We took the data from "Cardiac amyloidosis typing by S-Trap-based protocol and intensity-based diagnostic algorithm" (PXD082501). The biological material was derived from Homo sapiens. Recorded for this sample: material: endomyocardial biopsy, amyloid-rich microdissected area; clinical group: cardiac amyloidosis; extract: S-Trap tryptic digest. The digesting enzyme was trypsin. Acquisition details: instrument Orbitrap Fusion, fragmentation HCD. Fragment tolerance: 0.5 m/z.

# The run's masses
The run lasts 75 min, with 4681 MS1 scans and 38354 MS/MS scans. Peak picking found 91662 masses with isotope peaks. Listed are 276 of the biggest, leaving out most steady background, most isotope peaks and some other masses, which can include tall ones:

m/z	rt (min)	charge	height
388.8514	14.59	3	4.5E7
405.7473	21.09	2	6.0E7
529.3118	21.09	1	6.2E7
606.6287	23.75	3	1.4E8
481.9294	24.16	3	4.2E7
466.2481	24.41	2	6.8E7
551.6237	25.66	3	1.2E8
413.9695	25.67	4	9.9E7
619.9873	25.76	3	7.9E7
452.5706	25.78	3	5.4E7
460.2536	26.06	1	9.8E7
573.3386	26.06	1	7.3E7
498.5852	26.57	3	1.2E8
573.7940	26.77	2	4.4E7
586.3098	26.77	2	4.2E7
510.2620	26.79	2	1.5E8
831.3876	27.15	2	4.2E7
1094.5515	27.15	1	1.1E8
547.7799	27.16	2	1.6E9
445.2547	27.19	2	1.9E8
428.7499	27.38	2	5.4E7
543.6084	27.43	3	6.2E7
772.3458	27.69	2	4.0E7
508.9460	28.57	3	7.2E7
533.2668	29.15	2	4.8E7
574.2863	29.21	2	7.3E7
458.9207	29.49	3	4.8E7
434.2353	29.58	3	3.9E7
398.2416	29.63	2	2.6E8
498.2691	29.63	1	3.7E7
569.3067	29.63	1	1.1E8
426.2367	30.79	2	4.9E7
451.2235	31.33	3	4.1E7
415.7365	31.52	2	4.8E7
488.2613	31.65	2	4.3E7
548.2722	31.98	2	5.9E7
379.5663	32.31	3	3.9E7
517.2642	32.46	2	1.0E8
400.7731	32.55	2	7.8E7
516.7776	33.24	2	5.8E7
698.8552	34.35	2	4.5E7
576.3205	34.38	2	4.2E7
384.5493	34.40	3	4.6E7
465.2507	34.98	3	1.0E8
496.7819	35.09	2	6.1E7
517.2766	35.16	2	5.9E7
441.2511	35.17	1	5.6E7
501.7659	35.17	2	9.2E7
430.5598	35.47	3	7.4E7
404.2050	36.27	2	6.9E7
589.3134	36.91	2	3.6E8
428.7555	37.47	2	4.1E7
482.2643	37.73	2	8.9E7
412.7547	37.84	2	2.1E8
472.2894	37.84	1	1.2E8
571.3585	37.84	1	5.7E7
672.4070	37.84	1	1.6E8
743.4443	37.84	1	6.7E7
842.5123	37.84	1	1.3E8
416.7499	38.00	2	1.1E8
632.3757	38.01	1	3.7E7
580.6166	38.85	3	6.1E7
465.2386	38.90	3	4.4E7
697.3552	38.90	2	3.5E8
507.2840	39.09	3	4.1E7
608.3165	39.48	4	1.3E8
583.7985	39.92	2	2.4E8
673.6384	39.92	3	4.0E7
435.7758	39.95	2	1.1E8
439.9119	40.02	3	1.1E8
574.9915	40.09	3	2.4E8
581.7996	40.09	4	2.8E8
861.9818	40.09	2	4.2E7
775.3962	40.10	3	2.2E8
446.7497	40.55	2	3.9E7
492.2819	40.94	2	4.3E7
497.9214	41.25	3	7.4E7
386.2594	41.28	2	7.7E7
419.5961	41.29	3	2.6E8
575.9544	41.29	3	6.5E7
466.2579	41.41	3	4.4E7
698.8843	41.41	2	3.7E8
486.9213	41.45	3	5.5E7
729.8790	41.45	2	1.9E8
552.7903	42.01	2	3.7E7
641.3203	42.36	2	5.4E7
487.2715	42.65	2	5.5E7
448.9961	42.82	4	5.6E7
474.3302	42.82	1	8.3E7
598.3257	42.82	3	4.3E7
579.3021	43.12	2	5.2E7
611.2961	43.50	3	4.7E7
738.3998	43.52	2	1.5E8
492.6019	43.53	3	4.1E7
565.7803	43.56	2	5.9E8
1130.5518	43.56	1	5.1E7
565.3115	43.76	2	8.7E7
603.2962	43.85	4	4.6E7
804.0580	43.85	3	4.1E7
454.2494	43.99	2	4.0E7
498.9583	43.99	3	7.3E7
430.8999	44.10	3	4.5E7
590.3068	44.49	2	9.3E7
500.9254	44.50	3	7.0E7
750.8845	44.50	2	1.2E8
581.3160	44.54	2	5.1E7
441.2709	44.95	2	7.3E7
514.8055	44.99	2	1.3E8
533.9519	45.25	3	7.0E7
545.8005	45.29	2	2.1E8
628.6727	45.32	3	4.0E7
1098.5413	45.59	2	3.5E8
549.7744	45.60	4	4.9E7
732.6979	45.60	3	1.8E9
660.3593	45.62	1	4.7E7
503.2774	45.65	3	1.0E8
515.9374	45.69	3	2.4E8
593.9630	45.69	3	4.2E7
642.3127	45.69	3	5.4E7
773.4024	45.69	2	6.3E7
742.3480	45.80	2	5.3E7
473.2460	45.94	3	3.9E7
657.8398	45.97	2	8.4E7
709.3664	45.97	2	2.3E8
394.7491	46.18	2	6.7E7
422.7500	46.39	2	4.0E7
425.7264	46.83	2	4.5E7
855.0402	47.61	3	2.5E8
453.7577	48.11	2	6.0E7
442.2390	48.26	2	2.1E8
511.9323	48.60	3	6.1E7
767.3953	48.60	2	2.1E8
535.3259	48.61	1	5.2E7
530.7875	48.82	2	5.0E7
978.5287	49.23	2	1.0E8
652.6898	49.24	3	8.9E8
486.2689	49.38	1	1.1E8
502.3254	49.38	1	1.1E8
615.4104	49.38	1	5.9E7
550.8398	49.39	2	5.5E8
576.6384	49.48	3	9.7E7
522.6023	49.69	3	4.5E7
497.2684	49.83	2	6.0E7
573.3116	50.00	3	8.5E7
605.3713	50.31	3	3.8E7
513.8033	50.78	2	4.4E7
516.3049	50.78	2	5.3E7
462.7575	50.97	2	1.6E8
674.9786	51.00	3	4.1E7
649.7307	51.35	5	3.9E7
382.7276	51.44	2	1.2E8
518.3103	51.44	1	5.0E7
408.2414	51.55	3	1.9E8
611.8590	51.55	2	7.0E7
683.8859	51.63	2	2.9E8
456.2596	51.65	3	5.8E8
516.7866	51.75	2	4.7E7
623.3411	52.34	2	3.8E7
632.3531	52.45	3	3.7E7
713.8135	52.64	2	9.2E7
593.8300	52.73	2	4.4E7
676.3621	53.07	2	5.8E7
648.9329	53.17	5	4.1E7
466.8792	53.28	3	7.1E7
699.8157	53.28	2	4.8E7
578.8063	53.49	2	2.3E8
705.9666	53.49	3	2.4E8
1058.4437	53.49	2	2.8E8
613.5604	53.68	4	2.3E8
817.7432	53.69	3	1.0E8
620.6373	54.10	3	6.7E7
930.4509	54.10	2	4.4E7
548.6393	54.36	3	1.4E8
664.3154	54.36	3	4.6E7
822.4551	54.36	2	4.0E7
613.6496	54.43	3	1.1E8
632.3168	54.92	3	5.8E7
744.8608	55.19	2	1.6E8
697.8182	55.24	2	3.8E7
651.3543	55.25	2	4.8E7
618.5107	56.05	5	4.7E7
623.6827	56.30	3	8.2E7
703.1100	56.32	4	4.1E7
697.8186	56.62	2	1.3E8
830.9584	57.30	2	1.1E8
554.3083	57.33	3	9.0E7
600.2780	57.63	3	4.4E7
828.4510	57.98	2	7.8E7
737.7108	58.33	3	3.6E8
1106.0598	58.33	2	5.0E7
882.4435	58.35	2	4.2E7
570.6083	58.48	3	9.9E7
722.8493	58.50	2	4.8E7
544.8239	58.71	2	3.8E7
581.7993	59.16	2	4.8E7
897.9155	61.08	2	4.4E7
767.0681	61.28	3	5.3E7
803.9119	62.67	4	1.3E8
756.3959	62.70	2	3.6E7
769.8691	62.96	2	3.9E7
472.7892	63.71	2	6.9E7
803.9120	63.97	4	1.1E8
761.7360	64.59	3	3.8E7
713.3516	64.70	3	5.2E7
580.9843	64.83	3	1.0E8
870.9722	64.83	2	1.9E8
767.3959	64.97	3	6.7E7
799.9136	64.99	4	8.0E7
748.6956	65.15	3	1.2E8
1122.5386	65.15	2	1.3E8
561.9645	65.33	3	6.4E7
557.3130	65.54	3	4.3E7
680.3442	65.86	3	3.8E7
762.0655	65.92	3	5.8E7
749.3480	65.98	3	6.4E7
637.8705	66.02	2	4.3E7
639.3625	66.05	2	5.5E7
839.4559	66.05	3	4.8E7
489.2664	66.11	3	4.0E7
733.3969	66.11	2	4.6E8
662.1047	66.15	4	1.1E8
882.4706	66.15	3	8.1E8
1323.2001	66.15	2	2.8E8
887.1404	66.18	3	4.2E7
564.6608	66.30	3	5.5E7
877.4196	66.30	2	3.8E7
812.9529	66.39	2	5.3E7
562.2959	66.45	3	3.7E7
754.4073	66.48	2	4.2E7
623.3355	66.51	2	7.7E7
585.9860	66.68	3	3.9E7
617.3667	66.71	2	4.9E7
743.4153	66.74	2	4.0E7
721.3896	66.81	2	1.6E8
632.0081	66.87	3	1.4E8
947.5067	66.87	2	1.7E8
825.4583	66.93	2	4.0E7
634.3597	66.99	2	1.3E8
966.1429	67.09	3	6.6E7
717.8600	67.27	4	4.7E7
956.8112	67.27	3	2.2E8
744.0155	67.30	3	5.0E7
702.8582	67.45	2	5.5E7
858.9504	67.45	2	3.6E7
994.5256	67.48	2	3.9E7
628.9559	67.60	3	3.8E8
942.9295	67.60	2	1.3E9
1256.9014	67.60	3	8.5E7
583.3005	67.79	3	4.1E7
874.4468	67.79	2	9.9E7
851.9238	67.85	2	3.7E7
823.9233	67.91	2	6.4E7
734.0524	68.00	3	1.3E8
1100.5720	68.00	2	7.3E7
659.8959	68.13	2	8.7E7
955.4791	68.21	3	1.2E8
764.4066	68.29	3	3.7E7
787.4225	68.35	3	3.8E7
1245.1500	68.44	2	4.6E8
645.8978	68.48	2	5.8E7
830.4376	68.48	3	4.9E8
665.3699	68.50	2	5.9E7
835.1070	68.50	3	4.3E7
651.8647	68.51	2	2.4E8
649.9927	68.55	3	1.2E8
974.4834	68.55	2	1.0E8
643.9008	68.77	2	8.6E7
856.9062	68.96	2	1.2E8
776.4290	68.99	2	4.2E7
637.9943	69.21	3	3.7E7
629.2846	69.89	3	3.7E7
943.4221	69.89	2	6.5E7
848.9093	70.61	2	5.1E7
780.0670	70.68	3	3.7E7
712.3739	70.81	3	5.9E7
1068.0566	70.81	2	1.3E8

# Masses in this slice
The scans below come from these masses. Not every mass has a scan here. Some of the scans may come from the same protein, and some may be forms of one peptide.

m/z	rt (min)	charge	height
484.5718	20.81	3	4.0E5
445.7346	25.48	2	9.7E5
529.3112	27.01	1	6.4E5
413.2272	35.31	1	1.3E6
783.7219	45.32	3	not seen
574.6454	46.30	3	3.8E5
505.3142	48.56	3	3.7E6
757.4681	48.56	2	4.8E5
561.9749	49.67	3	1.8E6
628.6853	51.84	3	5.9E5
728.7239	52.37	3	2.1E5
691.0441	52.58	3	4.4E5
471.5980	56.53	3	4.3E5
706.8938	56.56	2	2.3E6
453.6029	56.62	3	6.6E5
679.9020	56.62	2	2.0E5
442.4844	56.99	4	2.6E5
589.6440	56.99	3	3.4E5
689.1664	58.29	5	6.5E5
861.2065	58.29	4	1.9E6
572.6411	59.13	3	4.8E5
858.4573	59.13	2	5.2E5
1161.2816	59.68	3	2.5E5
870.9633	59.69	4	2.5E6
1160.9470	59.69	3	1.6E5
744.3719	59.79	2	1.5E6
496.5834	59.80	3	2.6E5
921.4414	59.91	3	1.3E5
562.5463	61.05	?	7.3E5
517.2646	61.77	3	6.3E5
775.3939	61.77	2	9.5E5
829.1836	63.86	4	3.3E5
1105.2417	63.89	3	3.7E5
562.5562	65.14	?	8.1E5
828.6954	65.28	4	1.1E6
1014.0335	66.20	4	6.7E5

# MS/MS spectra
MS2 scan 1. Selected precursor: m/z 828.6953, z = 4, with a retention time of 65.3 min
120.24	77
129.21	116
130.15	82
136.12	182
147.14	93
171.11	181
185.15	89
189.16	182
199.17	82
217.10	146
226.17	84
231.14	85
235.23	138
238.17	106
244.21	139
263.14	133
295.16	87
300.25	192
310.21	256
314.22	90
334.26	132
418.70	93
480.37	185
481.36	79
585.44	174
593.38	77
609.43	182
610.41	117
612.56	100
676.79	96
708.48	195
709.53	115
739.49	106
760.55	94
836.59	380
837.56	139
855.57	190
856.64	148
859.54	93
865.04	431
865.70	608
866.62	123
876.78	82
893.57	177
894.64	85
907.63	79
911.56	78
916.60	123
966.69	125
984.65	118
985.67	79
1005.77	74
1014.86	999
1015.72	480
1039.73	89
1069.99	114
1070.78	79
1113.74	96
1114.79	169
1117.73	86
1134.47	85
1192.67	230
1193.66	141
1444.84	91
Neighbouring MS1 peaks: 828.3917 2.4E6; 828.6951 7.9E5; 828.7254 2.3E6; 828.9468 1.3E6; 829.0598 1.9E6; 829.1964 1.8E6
Best candidate: VYAINAAGVGPASLPSDPATARDPIAPPGPPFPK
Reliability: 90%
Source protein: Titin (TTN, Q8WZ42)
Identified fragments: 1014.86 y20^2; 865.04 y17^2; 836.59 y8; 136.12 imm Y; 585.44 y5; 1114.79 y22^2; 244.21 y2; 837.56 y8 isotope; 235.23 a2; 263.14 b2; 334.26 b3; 916.60 b10; 129.21 y1-H2O; 739.49 y7; 760.55 b8; 147.14 y1; 859.54 b9; 1117.73 y11; 226.17 y2-H2O; 876.78 b19^2; 907.63 y9; 120.24 imm F; 1005.77 y20-H2O^2

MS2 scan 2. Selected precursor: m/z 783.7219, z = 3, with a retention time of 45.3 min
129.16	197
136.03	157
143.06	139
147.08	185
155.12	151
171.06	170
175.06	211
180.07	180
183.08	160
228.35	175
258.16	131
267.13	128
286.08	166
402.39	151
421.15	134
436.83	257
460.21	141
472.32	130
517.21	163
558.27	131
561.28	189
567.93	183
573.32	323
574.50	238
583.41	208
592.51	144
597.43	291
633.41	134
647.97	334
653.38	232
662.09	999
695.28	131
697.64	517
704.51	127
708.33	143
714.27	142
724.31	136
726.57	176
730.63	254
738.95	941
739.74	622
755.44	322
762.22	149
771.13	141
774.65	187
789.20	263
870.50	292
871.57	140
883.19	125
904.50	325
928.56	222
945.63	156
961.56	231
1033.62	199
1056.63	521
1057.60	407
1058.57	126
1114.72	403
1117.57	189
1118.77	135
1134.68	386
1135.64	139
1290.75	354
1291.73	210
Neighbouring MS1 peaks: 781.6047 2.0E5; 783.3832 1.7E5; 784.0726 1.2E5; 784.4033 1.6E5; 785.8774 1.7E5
Best candidate: IM(ox)AQNK(me)YGIGEPLDSEPETAR
Reliability: 25%
Other candidates: IM(ox)AQNKYGIGE(me)PLDSEPETAR - 10%
Source protein: Titin (TTN, Q8WZ42), if the peptide is right
Identified fragments, assuming the first: 1114.72 y10; 904.50 y8; 573.32 y5; 789.20 y7; 928.56 b17-H2O^2; 175.06 y1; 136.03 imm Y; 945.63 y17^2; 460.21 b4; 558.27 y10^2

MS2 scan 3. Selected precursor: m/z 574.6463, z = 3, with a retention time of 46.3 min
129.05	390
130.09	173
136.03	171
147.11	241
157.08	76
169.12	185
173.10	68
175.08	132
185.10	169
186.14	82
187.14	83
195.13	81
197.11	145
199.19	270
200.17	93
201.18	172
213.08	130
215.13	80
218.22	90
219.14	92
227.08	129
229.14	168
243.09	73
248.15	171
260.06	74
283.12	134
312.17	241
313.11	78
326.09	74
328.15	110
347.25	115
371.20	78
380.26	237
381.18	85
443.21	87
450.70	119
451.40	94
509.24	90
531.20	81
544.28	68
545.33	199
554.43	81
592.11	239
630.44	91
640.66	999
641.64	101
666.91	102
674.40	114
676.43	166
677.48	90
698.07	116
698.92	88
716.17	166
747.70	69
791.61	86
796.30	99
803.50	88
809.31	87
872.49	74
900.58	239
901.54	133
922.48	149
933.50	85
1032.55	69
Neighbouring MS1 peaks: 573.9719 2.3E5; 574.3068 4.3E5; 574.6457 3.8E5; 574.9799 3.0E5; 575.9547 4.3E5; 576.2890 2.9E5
Best candidate: MPVDPPGKPEVIDVTK
Reliability: 99%
Source protein: Titin (TTN, Q8WZ42)
Identified fragments: 640.66 y12^2; 129.05 y1-H2O; 147.11 y1; 592.11 y11^2; 900.58 y8; 201.18 a2; 248.15 y2; 229.14 b2; 901.54 y8 isotope; 450.70 y8^2; 698.07 y13^2; 347.25 y3; 674.40 y6; 328.15 b3; 796.30 y15^2; 803.50 y7; 443.21 b4; 531.20 y15^3; 747.70 y14^2

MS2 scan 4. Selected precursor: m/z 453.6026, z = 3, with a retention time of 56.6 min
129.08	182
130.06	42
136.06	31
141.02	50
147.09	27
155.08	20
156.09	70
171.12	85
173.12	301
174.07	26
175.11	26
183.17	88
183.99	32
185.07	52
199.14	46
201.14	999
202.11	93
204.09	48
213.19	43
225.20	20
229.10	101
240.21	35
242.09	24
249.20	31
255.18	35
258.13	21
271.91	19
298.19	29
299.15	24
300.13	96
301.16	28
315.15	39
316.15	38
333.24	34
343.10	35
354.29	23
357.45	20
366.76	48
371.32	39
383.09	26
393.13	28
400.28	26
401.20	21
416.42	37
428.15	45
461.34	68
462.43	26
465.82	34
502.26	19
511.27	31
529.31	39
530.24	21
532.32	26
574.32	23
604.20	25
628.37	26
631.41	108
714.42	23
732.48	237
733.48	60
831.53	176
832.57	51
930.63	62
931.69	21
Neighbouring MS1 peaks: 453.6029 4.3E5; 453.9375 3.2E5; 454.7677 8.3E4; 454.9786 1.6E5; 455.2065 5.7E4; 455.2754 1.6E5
Best candidate: DLSLVVTGLKEGK
Reliability: 99%
Source protein: Titin (TTN, Q8WZ42)
Identified fragments: 201.14 a2; 732.48 y7; 129.08 y1-H2O; 831.53 y8; 631.41 y6; 229.10 b2; 461.34 y4; 930.63 y9; 733.48 y7 isotope; 832.57 y8 isotope; 366.76 y7^2; 204.09 y2; 315.15 y3-H2O; 416.42 y8^2; 465.82 y9^2; 333.24 y3; 298.19 b3-H2O; 147.09 y1; 462.43 y4 isotope; 574.32 y5; 931.69 y9 isotope

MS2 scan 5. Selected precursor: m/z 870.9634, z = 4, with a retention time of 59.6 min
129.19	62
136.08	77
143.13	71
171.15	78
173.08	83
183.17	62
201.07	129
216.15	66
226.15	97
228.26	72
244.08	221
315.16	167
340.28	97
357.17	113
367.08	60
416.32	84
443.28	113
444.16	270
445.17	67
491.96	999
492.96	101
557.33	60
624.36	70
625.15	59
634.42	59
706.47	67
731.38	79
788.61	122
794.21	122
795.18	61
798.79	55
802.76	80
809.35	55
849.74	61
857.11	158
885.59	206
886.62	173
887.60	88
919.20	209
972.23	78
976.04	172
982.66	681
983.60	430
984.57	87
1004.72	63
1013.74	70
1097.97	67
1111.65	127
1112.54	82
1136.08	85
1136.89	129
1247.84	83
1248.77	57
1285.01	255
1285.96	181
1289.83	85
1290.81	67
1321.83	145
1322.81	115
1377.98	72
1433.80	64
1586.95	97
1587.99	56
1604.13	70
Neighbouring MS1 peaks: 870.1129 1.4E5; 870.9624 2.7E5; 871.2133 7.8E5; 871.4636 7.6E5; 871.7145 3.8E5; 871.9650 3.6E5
Best candidate: AENEIGIGEPSLPSRPVVAKDPIEPPGPPTNFR
Reliability: 99%
Source protein: Titin (TTN, Q8WZ42)
Identified fragments: 491.96 y9^2; 982.66 y9; 983.60 y9 isotope; 444.16 b4; 1285.01 y24^2; 919.20 y26^3; 885.59 y8; 315.16 b3; 857.11 y24^3; 1321.83 y12; 201.07 b2; 1111.65 y10; 788.61 y7; 1322.81 y12 isotope; 443.28 y8^2; 1289.83 b13-H2O or b25-H2O^2; 1136.08 y21^2; 416.32 a4; 173.08 a2; 1112.54 y10 isotope; 731.38 y6; 1377.98 y26^2; 445.17 b4 isotope; 183.17 b2-H2O; 557.33 b5; 634.42 y5

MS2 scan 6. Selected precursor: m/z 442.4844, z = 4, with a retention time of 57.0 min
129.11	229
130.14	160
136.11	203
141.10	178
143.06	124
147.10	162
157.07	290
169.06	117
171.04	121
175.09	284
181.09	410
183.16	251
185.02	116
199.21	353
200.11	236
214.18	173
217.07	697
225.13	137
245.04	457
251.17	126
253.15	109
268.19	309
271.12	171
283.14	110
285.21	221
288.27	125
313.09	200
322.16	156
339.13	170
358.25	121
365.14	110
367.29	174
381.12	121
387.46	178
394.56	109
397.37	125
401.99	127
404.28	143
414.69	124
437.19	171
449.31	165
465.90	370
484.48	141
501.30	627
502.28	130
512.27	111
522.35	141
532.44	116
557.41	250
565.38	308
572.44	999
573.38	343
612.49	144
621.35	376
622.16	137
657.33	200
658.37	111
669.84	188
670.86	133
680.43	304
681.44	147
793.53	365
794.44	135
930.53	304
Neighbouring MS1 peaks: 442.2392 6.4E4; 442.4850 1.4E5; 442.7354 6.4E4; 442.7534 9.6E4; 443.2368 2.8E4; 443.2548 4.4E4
Best candidate: DELAPPTLHLDFRDK
Reliability: 99%
Source protein: Titin (TTN, Q8WZ42)
Identified fragments: 217.07 a2; 245.04 b2; 621.35 y10^2; 465.90 y7^2; 793.53 y6; 565.38 y4; 680.43 y5; 930.53 y7; 129.11 y1-H2O; 669.84 y11^2; 147.10 y1; 681.44 y5 isotope; 522.35 y8^2; 794.44 y6 isotope; 397.37 y6^2; 358.25 b3

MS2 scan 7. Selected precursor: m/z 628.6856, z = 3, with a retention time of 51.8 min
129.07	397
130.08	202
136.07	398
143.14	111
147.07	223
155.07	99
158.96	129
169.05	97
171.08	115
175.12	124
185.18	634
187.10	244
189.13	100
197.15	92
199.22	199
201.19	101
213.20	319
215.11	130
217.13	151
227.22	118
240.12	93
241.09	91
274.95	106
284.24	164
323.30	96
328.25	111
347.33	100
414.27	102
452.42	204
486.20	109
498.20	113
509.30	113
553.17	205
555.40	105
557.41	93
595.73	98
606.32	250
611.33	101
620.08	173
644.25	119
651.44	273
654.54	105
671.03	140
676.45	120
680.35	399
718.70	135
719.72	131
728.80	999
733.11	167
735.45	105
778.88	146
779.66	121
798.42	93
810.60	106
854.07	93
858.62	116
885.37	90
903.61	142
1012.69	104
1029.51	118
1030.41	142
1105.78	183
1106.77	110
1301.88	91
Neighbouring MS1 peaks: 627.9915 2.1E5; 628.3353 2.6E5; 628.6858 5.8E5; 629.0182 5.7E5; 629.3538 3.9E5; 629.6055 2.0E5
Best candidate: VLDTPGPVSDLK(me)VSDVTK
Reliability: 55%
Other candidates: VLDTPGPVSDLKVSD(me)VTK - 25%
Source protein: Titin (TTN, Q8WZ42), if the peptide is right
Identified fragments, assuming the first: 728.80 y14^2; 185.18 a2; 680.35 b7; 129.07 y1-H2O; 213.20 b2; 651.44 y12^2; 147.07 y1; 452.42 y8^2; 1105.78 y10; 778.88 y15^2; 903.61 y8; 671.03 y13-H2O^2; 328.25 b3; 1106.77 y10 isotope; 347.33 y3; 1301.88 y12

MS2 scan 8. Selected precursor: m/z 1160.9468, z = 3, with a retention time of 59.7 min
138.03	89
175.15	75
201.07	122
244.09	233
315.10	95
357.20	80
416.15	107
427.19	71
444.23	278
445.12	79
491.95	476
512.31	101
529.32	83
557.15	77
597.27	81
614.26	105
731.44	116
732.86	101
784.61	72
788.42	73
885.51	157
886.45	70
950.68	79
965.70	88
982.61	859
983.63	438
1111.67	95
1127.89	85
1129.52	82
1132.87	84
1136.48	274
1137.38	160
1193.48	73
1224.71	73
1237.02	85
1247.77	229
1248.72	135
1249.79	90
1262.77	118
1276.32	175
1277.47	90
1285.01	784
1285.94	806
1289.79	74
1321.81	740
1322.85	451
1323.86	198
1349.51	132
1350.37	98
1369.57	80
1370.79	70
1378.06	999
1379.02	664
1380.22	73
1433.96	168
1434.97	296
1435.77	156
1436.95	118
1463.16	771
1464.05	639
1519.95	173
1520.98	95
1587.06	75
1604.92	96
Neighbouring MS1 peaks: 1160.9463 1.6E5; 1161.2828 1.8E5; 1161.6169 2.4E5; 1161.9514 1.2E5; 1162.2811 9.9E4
Same neutral mass as scan 5, at another charge and at about the same time. The peaks in common include scan 5's y8, y9, y9^2, y10, y12, y21^2, y24^2 and y26^2.
Best candidate: AENEIGIGEPSLPSRPVVAKDPIEPPGPPTNFR
Reliability: 99%
Source protein: Titin (TTN, Q8WZ42)
Identified fragments: 1378.06 y26^2; 982.61 y9; 1285.01 y24^2; 1463.16 y28^2; 1321.81 y12; 491.95 y9^2; 1322.85 y12 isotope; 983.63 y9 isotope; 444.23 b4; 1136.48 y21^2; 885.51 y8; 1349.51 y25^2; 201.07 b2; 731.44 y6; 416.15 a4; 614.26 b6; 315.10 b3; 1111.67 y10; 529.32 a5; 1129.52 b22^2; 597.27 b6-NH3; 445.12 b4 isotope; 557.15 b5; 175.15 y1; 1224.71 y11; 788.42 y7; 784.61 b8; 427.19 b4-NH3; 886.45 y8 isotope

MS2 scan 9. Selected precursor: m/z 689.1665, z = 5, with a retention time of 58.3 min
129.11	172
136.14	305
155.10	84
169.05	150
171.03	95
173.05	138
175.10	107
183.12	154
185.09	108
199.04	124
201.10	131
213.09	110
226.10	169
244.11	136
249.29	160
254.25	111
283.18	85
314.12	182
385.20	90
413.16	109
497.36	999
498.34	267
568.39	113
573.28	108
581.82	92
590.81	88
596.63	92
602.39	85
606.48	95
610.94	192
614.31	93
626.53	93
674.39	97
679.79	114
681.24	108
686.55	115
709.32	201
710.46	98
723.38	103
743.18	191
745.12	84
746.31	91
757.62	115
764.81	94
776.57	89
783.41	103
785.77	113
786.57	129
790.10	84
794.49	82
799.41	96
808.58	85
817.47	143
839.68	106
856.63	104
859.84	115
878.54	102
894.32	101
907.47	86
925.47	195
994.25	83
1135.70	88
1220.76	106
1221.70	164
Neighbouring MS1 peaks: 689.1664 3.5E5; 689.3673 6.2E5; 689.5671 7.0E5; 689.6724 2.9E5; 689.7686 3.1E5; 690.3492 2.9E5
Best candidate: VTAVNEYGPGVPTDVPKPVLASDPLSEPDPPRK
Reliability: 90%
Source protein: Titin (TTN, Q8WZ42)
Identified fragments: 497.36 y4; 136.14 imm Y; 498.34 y4 isotope; 709.32 y6; 925.47 y8; 129.11 y1-H2O; 249.29 y4^2; 183.12 b2-H2O; 173.05 a2; 244.11 a3; 201.10 b2; 859.84 y16^2; 568.39 y10^2; 710.46 y6 isotope; 614.31 b6; 1135.70 y10; 907.47 y8-H2O; 790.10 b16-H2O^2

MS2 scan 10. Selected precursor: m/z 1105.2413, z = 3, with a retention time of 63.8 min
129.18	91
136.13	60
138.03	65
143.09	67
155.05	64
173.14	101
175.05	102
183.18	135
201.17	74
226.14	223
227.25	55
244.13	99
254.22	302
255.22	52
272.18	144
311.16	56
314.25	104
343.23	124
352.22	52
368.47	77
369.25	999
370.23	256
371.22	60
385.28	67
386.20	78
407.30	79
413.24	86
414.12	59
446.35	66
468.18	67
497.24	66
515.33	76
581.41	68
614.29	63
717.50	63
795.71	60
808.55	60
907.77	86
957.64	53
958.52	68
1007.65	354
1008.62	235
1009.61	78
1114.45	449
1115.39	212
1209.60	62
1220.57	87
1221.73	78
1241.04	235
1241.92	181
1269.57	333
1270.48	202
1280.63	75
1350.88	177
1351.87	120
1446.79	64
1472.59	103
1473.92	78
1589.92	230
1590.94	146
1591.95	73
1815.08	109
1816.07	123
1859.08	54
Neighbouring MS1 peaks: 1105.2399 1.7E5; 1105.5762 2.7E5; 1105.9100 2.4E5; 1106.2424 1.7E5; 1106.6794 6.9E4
Relative to scan 9, the neutral mass is about 128.09 Da lighter. Shared peaks include that scan's b2 and b6. Moved by the same mass, divided by the ion's charge: scan 9's y4 to 369.25 (y3 here), y6 to 581.41 (y5 here), y10 to 1007.65 (y9 here), y16^2 to 795.71 (y15^2 here).
Best candidate: VTAVNEYGPGVPTDVPKPVLASDPLSEPDPPR
Reliability: 99%
Source protein: Titin (TTN, Q8WZ42)
Identified fragments: 369.25 y3; 1114.45 y21^2; 1007.65 y9; 1269.57 y25^2; 254.22 y2-H2O or b3-H2O; 370.23 y3 isotope; 1008.62 y9 isotope; 1241.04 y24^2; 1589.92 y15; 1350.88 y26^2; 1590.94 y15 isotope; 272.18 y2 or b3; 183.18 b2-H2O; 343.23 a4; 1816.07 y17 isotope; 1815.08 y17; 1472.59 y28^2; 175.05 y1; 173.14 a2; 244.13 a3; 907.77 y17^2; 1280.63 y12; 201.17 b2; 581.41 y5; 468.18 b5-NH3; 614.29 b6; 1209.60 y11; 795.71 y15^2; 136.13 imm Y; 957.64 y18^2; 352.22 y3-NH3

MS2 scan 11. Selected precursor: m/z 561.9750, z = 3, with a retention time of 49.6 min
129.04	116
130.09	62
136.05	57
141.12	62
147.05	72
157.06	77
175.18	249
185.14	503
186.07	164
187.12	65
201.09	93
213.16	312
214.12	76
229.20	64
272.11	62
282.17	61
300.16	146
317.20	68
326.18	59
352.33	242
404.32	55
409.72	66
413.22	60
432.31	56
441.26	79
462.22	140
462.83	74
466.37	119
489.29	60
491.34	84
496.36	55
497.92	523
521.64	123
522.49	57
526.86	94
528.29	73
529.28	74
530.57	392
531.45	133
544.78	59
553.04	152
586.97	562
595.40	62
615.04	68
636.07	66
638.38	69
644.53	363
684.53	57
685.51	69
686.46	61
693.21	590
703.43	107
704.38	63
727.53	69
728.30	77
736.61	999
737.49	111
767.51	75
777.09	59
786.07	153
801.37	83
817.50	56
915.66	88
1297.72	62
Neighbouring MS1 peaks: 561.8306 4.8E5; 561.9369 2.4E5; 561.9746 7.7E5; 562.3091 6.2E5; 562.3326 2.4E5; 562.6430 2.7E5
Best candidate: LVSPDLQLDASVRDR
Reliability: 99%
Source protein: Titin (TTN, Q8WZ42)
Identified fragments: 736.61 y13^2; 693.21 y12^2; 586.97 y10^2; 185.14 a2; 530.57 y9^2; 644.53 y11^2; 213.16 b2; 175.18 y1; 352.33 y6^2; 786.07 y14^2; 300.16 b3; 462.22 y12^3; 521.64 y9-H2O^2 or y9-NH3^2; 466.37 y8^2; 703.43 y6; 526.86 b10^2; 491.34 b9^2 or y13^3; 801.37 y7-NH3; 157.06 y1-H2O; 528.29 y4-NH3; 727.53 y13-H2O^2; 685.51 y6-H2O; 409.72 y7^2; 704.38 y6 isotope; 282.17 b3-H2O

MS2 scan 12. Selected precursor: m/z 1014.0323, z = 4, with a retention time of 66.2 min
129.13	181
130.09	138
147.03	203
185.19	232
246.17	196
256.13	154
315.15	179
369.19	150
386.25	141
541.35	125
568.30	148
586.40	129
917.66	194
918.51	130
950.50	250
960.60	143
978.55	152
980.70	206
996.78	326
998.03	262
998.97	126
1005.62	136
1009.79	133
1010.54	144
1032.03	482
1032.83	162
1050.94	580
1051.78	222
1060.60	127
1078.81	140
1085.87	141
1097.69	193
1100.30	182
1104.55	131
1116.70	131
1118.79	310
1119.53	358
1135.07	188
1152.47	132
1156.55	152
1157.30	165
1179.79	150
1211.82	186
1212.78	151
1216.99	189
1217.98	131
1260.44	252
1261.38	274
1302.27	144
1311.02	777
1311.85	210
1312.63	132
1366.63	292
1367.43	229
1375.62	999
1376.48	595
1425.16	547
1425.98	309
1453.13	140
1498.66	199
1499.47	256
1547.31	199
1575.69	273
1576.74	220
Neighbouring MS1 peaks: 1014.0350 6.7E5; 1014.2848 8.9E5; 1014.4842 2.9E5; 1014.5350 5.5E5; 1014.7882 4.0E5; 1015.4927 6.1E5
Best candidate: IAAENSIGM(ox)GPFVETSEALVIREPITVPERPEDLEVK isolated at M+1
Reliability: 90%
Other candidates: IAAENSIGMGP(ox)FVETSEALVIREPITVPERPEDLEVK isolated at M+1 - 5%
Source protein: Titin (TTN, Q8WZ42)
Identified fragments, assuming the first: 1375.62 y24^2; 1311.02 y23^2; 1050.94 y28^3; 1425.16 y25^2; 1032.03 y27^3; 1118.79 y30^3; 1575.69 y28^2; 1260.44 y22^2; 950.50 y25^3; 185.19 b2; 147.03 y1; 1498.66 y26^2; 1547.31 y27^2; 246.17 y2; 1097.69 y9-NH3; 1216.99 y21^2; 1211.82 y10; 256.13 b3; 1156.55 y31^3; 1212.78 y10 isotope; 568.30 b6-H2O; 1010.54 y17^2; 960.60 b10; 1152.47 y20^2; 1116.70 y19^2; 586.40 b6 or y5-NH3

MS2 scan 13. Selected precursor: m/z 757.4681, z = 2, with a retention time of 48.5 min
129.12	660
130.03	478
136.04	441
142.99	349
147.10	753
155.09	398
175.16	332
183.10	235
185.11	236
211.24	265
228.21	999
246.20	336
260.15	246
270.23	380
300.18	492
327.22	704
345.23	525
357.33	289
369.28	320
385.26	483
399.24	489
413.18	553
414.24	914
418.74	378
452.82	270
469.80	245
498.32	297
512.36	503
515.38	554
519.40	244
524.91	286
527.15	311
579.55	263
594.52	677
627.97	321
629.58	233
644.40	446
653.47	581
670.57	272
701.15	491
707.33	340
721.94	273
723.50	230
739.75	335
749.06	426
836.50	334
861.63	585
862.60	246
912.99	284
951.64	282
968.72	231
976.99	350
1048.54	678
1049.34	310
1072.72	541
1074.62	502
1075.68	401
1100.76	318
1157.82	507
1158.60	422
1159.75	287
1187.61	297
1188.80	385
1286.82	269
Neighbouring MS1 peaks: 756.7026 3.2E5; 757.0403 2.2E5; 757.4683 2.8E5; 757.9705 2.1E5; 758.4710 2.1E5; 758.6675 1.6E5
Best candidate: LNVLGRPGPPVGPIK
Reliability: 99%
Source protein: Titin (TTN, Q8WZ42)
Identified fragments: 228.21 b2; 414.24 y4; 147.10 y1; 327.22 b3; 594.52 y12^2; 129.12 y1-H2O; 861.63 y9; 653.47 b6; 1157.82 b12; 1074.62 y11; 701.15 y14^2; 1075.68 y11 isotope; 707.33 y7; 1100.76 b11; 1187.61 y12; 357.33 y3; 452.82 b9^2; 1286.82 y13; 211.24 b2-NH3; 579.55 b12^2; 260.15 y2; 862.60 y9 isotope

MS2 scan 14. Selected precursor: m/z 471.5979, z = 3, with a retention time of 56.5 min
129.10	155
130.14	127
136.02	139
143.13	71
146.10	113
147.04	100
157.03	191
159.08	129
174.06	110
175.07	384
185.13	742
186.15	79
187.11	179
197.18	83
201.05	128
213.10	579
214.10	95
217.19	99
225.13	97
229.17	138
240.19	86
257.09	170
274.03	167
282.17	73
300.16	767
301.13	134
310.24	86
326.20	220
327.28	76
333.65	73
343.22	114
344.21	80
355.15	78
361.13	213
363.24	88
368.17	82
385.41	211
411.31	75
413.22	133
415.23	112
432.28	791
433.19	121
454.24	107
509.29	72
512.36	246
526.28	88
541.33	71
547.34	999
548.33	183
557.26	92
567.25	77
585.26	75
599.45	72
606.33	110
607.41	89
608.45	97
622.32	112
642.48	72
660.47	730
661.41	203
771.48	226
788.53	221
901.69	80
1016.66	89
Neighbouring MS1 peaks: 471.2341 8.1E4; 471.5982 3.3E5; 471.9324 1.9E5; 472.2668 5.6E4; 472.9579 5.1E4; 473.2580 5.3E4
Against scan 11, this peptide measures about 271.13 Da lighter. Shared peaks include that scan's b2, b3 and y1. Shifted by that mass, divided by the ion's charge: scan 11's y6 to 432.28 (y4 here), y12^2 to 557.26 (y10^2 here).
Best candidate: LVSPDLQLDASVR
Reliability: 99%
Source protein: Titin (TTN, Q8WZ42)
Identified fragments: 547.34 y5; 432.28 y4; 300.16 b3; 185.13 a2; 660.47 y6; 213.10 b2; 175.07 y1; 512.36 b5; 788.53 y7; 361.13 y3; 661.41 y6 isotope; 157.03 y1-H2O; 548.33 y5 isotope; 274.03 y2 or y5^2; 433.19 y4 isotope; 343.22 y3-H2O; 415.23 y4-NH3; 557.26 y10^2; 1016.66 y9; 368.17 b7-H2O^2; 901.69 y8; 282.17 b3-H2O

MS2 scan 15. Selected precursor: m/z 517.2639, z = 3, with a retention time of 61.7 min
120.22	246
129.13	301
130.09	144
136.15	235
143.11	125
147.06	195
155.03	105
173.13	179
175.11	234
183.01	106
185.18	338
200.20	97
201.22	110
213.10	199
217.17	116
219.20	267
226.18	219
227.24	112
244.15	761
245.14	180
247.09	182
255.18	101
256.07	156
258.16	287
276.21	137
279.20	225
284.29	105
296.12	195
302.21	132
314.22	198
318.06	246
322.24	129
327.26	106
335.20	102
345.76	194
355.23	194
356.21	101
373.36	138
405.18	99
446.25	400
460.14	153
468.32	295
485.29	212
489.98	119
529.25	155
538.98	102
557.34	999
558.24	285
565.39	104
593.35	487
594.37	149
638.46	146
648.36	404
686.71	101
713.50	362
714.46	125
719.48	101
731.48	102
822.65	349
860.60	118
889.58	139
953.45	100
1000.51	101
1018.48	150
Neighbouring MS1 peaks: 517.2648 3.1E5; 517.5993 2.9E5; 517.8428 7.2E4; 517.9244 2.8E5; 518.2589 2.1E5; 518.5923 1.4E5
Best candidate: M(ox)VAQFPFGVPSEPK
Reliability: 99%
Source protein: Titin (TTN, Q8WZ42)
Identified fragments: 557.34 y5; 244.15 y2; 593.35 b5; 446.25 b4; 713.50 y7; 129.13 y1-H2O; 558.24 y5 isotope; 219.20 a2; 318.06 b3; 279.20 y5^2; 226.18 y2-H2O; 147.06 y1; 355.23 y3-H2O; 247.09 b2; 460.14 y4; 594.37 b5 isotope; 638.46 y6-H2O; 373.36 y3; 714.46 y7 isotope; 860.60 y8

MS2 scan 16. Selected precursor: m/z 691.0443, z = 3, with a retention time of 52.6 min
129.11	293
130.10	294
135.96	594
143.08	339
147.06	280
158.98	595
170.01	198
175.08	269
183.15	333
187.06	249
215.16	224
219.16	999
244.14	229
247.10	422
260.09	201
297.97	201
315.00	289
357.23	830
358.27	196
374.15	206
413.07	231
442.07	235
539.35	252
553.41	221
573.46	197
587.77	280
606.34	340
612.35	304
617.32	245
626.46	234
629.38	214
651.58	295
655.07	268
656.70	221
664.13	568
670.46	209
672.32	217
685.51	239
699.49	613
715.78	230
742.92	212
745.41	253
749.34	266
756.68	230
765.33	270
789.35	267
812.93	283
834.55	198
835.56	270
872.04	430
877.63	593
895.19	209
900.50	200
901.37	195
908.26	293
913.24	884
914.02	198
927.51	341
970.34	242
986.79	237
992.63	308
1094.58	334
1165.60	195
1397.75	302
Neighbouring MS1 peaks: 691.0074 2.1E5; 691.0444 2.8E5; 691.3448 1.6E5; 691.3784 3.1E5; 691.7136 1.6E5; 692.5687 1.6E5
Best candidate: VFAENLAGLSK(me)PSPSSDPIK
Reliability: 80%
Source protein: Titin (TTN, Q8WZ42), if the peptide is right
Identified fragments: 219.16 a2; 913.24 y18^2; 357.23 y3; 699.49 y14^2; 877.63 y17^2; 664.13 y13^2; 247.10 b2; 927.51 y9; 612.35 b12-H2O^2; 1397.75 y14; 130.10 y1-NH3; 129.11 y1-H2O; 812.93 y16^2; 147.06 y1; 745.41 b7; 986.79 y19^2; 626.46 y12-H2O^2; 629.38 y6-NH3; 260.09 y2; 358.27 y3 isotope

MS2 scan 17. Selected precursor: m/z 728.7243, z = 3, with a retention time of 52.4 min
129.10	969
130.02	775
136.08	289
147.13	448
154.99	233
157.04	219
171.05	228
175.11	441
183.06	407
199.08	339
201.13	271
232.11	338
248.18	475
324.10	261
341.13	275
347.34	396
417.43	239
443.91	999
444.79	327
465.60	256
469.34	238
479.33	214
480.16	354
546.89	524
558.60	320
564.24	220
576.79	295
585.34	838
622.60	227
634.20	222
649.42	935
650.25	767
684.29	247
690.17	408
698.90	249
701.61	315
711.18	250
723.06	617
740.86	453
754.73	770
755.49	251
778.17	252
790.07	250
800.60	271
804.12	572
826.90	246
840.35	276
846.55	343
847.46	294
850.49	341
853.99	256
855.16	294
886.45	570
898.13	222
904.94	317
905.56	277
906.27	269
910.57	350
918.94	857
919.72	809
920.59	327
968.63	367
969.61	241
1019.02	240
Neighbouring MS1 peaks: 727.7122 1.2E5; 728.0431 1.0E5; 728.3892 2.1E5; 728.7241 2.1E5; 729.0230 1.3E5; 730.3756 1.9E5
Best candidate: DRFRVPDAPDQPIVTEVTK isolated at M+1
Reliability: 99%
Source protein: Titin (TTN, Q8WZ42)
Identified fragments: 443.91 b7^2 or y8^2; 129.10 y1-H2O; 649.42 y12^2 or b11^2; 918.94 b16^2; 585.34 b10^2; 754.73 b13^2; 804.12 b14^2; 886.45 b7 or y8; 248.18 y2; 147.13 y1; 690.17 y18^3; 347.34 y3; 968.63 b17^2; 465.60 b12^3; 1019.02 b18^2; 479.33 b8^2

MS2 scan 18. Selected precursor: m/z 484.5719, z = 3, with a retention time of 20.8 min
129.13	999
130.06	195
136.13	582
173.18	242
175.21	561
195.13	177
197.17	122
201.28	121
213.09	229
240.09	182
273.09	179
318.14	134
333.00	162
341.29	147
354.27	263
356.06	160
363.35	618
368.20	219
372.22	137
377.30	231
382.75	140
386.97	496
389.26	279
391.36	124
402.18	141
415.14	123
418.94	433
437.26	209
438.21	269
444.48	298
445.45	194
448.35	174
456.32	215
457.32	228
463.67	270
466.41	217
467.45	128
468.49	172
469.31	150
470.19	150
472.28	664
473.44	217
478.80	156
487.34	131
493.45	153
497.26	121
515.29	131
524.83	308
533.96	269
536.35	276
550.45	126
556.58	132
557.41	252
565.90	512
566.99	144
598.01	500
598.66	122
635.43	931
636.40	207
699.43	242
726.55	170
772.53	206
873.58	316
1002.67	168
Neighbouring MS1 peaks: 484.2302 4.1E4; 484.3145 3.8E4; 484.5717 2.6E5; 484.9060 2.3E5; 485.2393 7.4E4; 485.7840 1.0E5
Best candidate: GSIKETHYM(ox)VDR
Reliability: 99%
Source protein: Titin (TTN, Q8WZ42)
Identified fragments: 136.13 imm Y; 175.21 y1; 598.01 y9^2; 418.94 y6^2; 389.26 y3; 536.35 y4; 533.96 y8^2; 699.43 y5; 377.30 b7^2; 478.80 precursor-H2O^3; 372.22 y3-NH3; 515.29 b5; 497.26 b5-H2O

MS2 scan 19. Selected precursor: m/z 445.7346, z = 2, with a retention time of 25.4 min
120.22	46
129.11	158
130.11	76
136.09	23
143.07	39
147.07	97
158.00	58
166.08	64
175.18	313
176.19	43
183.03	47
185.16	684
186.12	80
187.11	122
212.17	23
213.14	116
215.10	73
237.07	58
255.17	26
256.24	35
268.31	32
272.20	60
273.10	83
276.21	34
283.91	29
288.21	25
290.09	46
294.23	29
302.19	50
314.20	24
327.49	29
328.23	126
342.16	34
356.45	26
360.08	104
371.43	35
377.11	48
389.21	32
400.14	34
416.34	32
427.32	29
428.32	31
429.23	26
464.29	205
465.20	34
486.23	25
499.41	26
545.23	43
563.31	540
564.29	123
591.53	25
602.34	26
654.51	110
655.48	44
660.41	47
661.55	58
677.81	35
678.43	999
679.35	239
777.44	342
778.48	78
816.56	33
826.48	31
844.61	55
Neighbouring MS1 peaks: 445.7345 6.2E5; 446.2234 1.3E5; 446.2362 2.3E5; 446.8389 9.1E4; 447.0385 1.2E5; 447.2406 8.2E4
Best candidate: IVDVSSDR
Reliability: 99%
Source protein: Titin (TTN, Q8WZ42)
Identified fragments: 678.43 y6; 185.16 a2; 563.31 y5; 777.44 y7; 175.18 y1; 679.35 y6 isotope; 464.29 y4; 328.23 b3; 564.29 y5 isotope; 213.14 b2; 273.10 y2-NH3 or y5-H2O^2; 778.48 y7 isotope; 272.20 y2-H2O; 660.41 y6-H2O; 545.23 y5-H2O; 465.20 y4 isotope; 427.32 b4

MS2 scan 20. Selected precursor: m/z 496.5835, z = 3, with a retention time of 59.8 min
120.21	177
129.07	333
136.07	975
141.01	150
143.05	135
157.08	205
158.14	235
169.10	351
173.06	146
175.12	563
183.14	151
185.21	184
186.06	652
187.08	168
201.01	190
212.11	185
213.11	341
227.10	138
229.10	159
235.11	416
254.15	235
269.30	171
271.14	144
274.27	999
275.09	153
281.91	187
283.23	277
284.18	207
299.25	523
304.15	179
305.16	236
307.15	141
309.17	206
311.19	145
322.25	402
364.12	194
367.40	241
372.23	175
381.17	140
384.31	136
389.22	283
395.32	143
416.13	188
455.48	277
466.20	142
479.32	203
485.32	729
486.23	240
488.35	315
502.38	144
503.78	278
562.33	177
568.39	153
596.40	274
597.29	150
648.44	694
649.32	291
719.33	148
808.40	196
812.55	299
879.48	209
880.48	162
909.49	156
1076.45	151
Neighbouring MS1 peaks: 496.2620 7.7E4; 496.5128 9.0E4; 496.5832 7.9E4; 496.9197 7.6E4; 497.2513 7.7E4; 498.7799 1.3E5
Best candidate: ANLLANNEYYFR
Reliability: 99%
Source protein: Titin (TTN, Q8WZ42)
Identified fragments: 136.07 imm Y; 485.32 y3; 648.44 y4; 186.06 b2; 175.12 y1; 299.25 b3 or b6^2; 322.25 y2; 169.10 b2-NH3; 649.32 y4 isotope; 389.22 y5^2; 486.23 y3 isotope; 158.14 a2 or y1-NH3; 120.21 imm F; 1076.45 y8; 502.38 b9^2; 271.14 a3; 395.32 b4-NH3; 384.31 a4

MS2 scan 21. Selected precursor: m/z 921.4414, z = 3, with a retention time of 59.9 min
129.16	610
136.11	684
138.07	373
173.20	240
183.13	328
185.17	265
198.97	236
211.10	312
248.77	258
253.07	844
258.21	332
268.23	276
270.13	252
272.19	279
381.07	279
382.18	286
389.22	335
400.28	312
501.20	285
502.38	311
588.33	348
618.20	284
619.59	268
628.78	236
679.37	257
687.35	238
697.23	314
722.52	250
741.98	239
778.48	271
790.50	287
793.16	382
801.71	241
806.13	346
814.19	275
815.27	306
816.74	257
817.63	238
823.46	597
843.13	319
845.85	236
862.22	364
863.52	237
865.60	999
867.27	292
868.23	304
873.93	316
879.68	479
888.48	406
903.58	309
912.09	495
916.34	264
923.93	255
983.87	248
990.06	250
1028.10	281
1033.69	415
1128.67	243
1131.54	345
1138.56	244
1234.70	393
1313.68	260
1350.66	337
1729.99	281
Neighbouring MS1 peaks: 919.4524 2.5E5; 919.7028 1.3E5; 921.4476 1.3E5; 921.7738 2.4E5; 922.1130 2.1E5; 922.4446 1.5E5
Best candidate: DHM(ox)TVSW(diox)KPPADDGGSPITGYLLEK
Reliability: 85%
Source protein: Titin (TTN, Q8WZ42)
Identified fragments: 865.60 y17^2 or b16^2; 253.07 b2; 136.11 imm Y; 129.16 y1-H2O; 823.46 y7; 1033.69 y9; 1234.70 y12; 793.16 b14^2; 389.22 y3; 258.21 y2-H2O; 400.28 b3; 502.38 y4; 382.18 b3-H2O; 501.20 b4; 618.20 y12^2; 1729.99 y17; 816.74 y16^2; 722.52 y6; 687.35 b6

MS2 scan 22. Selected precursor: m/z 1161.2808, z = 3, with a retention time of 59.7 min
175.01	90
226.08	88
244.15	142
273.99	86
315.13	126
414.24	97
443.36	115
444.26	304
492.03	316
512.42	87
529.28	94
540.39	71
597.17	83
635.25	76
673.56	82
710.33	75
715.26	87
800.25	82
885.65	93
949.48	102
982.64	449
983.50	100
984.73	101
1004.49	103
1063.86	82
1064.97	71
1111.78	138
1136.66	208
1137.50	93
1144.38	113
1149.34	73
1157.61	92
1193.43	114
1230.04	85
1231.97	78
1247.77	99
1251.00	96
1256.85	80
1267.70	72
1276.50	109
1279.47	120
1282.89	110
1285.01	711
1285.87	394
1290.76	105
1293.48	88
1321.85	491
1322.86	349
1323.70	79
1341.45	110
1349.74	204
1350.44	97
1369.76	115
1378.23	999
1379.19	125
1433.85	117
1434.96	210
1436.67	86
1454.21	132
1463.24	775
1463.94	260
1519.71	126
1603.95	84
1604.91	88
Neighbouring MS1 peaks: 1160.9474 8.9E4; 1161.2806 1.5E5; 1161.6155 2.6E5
Best candidate: not identified

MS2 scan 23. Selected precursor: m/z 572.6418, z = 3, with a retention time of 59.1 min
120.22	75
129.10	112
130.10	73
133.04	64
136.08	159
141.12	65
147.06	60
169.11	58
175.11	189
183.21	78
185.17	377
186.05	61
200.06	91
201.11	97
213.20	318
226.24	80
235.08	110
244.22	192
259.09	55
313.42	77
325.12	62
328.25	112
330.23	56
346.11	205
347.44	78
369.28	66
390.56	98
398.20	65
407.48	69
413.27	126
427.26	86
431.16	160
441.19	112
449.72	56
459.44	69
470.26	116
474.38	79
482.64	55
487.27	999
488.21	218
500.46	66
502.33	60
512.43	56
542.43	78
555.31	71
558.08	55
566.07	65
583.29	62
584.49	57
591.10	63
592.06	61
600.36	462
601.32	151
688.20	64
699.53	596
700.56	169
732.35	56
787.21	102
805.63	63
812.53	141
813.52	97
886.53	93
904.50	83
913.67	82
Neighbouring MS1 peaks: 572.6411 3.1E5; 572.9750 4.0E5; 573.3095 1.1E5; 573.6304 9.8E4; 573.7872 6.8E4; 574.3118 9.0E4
Best candidate: LVVDDTC(cam)TLVIPQSR
Reliability: 99%
Source protein: Titin (TTN, Q8WZ42)
Identified fragments: 487.27 y4; 699.53 y6; 600.36 y5; 185.17 a2; 213.20 b2; 488.21 y4 isotope; 244.22 y4^2 or y2-H2O; 175.11 y1; 700.56 y6 isotope; 601.32 y5 isotope; 812.53 y7; 470.26 y4-NH3; 427.26 b4; 904.50 b8; 913.67 y8; 542.43 b5

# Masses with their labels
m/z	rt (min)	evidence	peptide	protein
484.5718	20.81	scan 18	GSIKETHYM(ox)VDR	TTN
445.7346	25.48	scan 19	IVDVSSDR	TTN
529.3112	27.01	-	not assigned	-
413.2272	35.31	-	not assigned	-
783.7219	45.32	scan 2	IM(ox)AQNK(me)YGIGEPLDSEPETAR (only a guess)	TTN, if the peptide is right
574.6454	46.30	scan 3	MPVDPPGKPEVIDVTK	TTN
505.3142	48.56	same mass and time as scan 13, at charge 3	LNVLGRPGPPVGPIK	TTN
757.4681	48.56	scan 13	LNVLGRPGPPVGPIK	TTN
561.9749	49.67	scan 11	LVSPDLQLDASVRDR	TTN
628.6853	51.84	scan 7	VLDTPGPVSDLK(me)VSDVTK (uncertain)	TTN, if the peptide is right
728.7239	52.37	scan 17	DRFRVPDAPDQPIVTEVTK isolated at M+1	TTN
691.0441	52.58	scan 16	VFAENLAGLSK(me)PSPSSDPIK (uncertain)	TTN, if the peptide is right
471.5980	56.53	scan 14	LVSPDLQLDASVR	TTN
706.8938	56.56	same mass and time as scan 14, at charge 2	LVSPDLQLDASVR	TTN
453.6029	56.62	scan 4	DLSLVVTGLKEGK	TTN
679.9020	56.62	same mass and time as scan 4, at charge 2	DLSLVVTGLKEGK	TTN
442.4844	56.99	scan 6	DELAPPTLHLDFRDK	TTN
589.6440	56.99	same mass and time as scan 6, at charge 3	DELAPPTLHLDFRDK	TTN
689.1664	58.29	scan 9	VTAVNEYGPGVPTDVPKPVLASDPLSEPDPPRK	TTN
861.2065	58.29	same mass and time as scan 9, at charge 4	VTAVNEYGPGVPTDVPKPVLASDPLSEPDPPRK	TTN
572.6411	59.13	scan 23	LVVDDTC(cam)TLVIPQSR	TTN
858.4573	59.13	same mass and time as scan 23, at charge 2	LVVDDTC(cam)TLVIPQSR	TTN
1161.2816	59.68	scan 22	not assigned	-
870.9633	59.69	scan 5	AENEIGIGEPSLPSRPVVAKDPIEPPGPPTNFR	TTN
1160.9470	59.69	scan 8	AENEIGIGEPSLPSRPVVAKDPIEPPGPPTNFR	TTN
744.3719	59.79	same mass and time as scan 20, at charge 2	ANLLANNEYYFR	TTN
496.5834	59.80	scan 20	ANLLANNEYYFR	TTN
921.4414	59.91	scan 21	DHM(ox)TVSW(diox)KPPADDGGSPITGYLLEK	TTN
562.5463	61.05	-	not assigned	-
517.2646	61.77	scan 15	M(ox)VAQFPFGVPSEPK	TTN
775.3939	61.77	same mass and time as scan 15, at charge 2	M(ox)VAQFPFGVPSEPK	TTN
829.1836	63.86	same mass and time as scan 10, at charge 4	VTAVNEYGPGVPTDVPKPVLASDPLSEPDPPR	TTN
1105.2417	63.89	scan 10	VTAVNEYGPGVPTDVPKPVLASDPLSEPDPPR	TTN
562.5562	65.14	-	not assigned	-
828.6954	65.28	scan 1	VYAINAAGVGPASLPSDPATARDPIAPPGPPFPK	TTN
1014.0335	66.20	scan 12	IAAENSIGM(ox)GPFVETSEALVIREPITVPERPEDLEVK isolated at M+1 (site uncertain)	TTN

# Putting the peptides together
- Scans 1, 3, 4, 5, 6, 8, 9, 10, 11, 12, 13, 14, 15, 17, 18, 19, 20, 21 and 23: 18 peptides of Titin (TTN, Q8WZ42). These scans cover residues 17100-17114, 17138-17152, 17322-17355, 17446-17460, 17617-17653, 17740-17754, 17934-17952, 18989-19000, 19080-19091, 19232-19239, 19399-19431, 19699-19731, 19782-19794, 20010-20023, 20115-20130 and 20429-20453 of its 34350 residues. Scans 2, 7 and 16 may belong here too.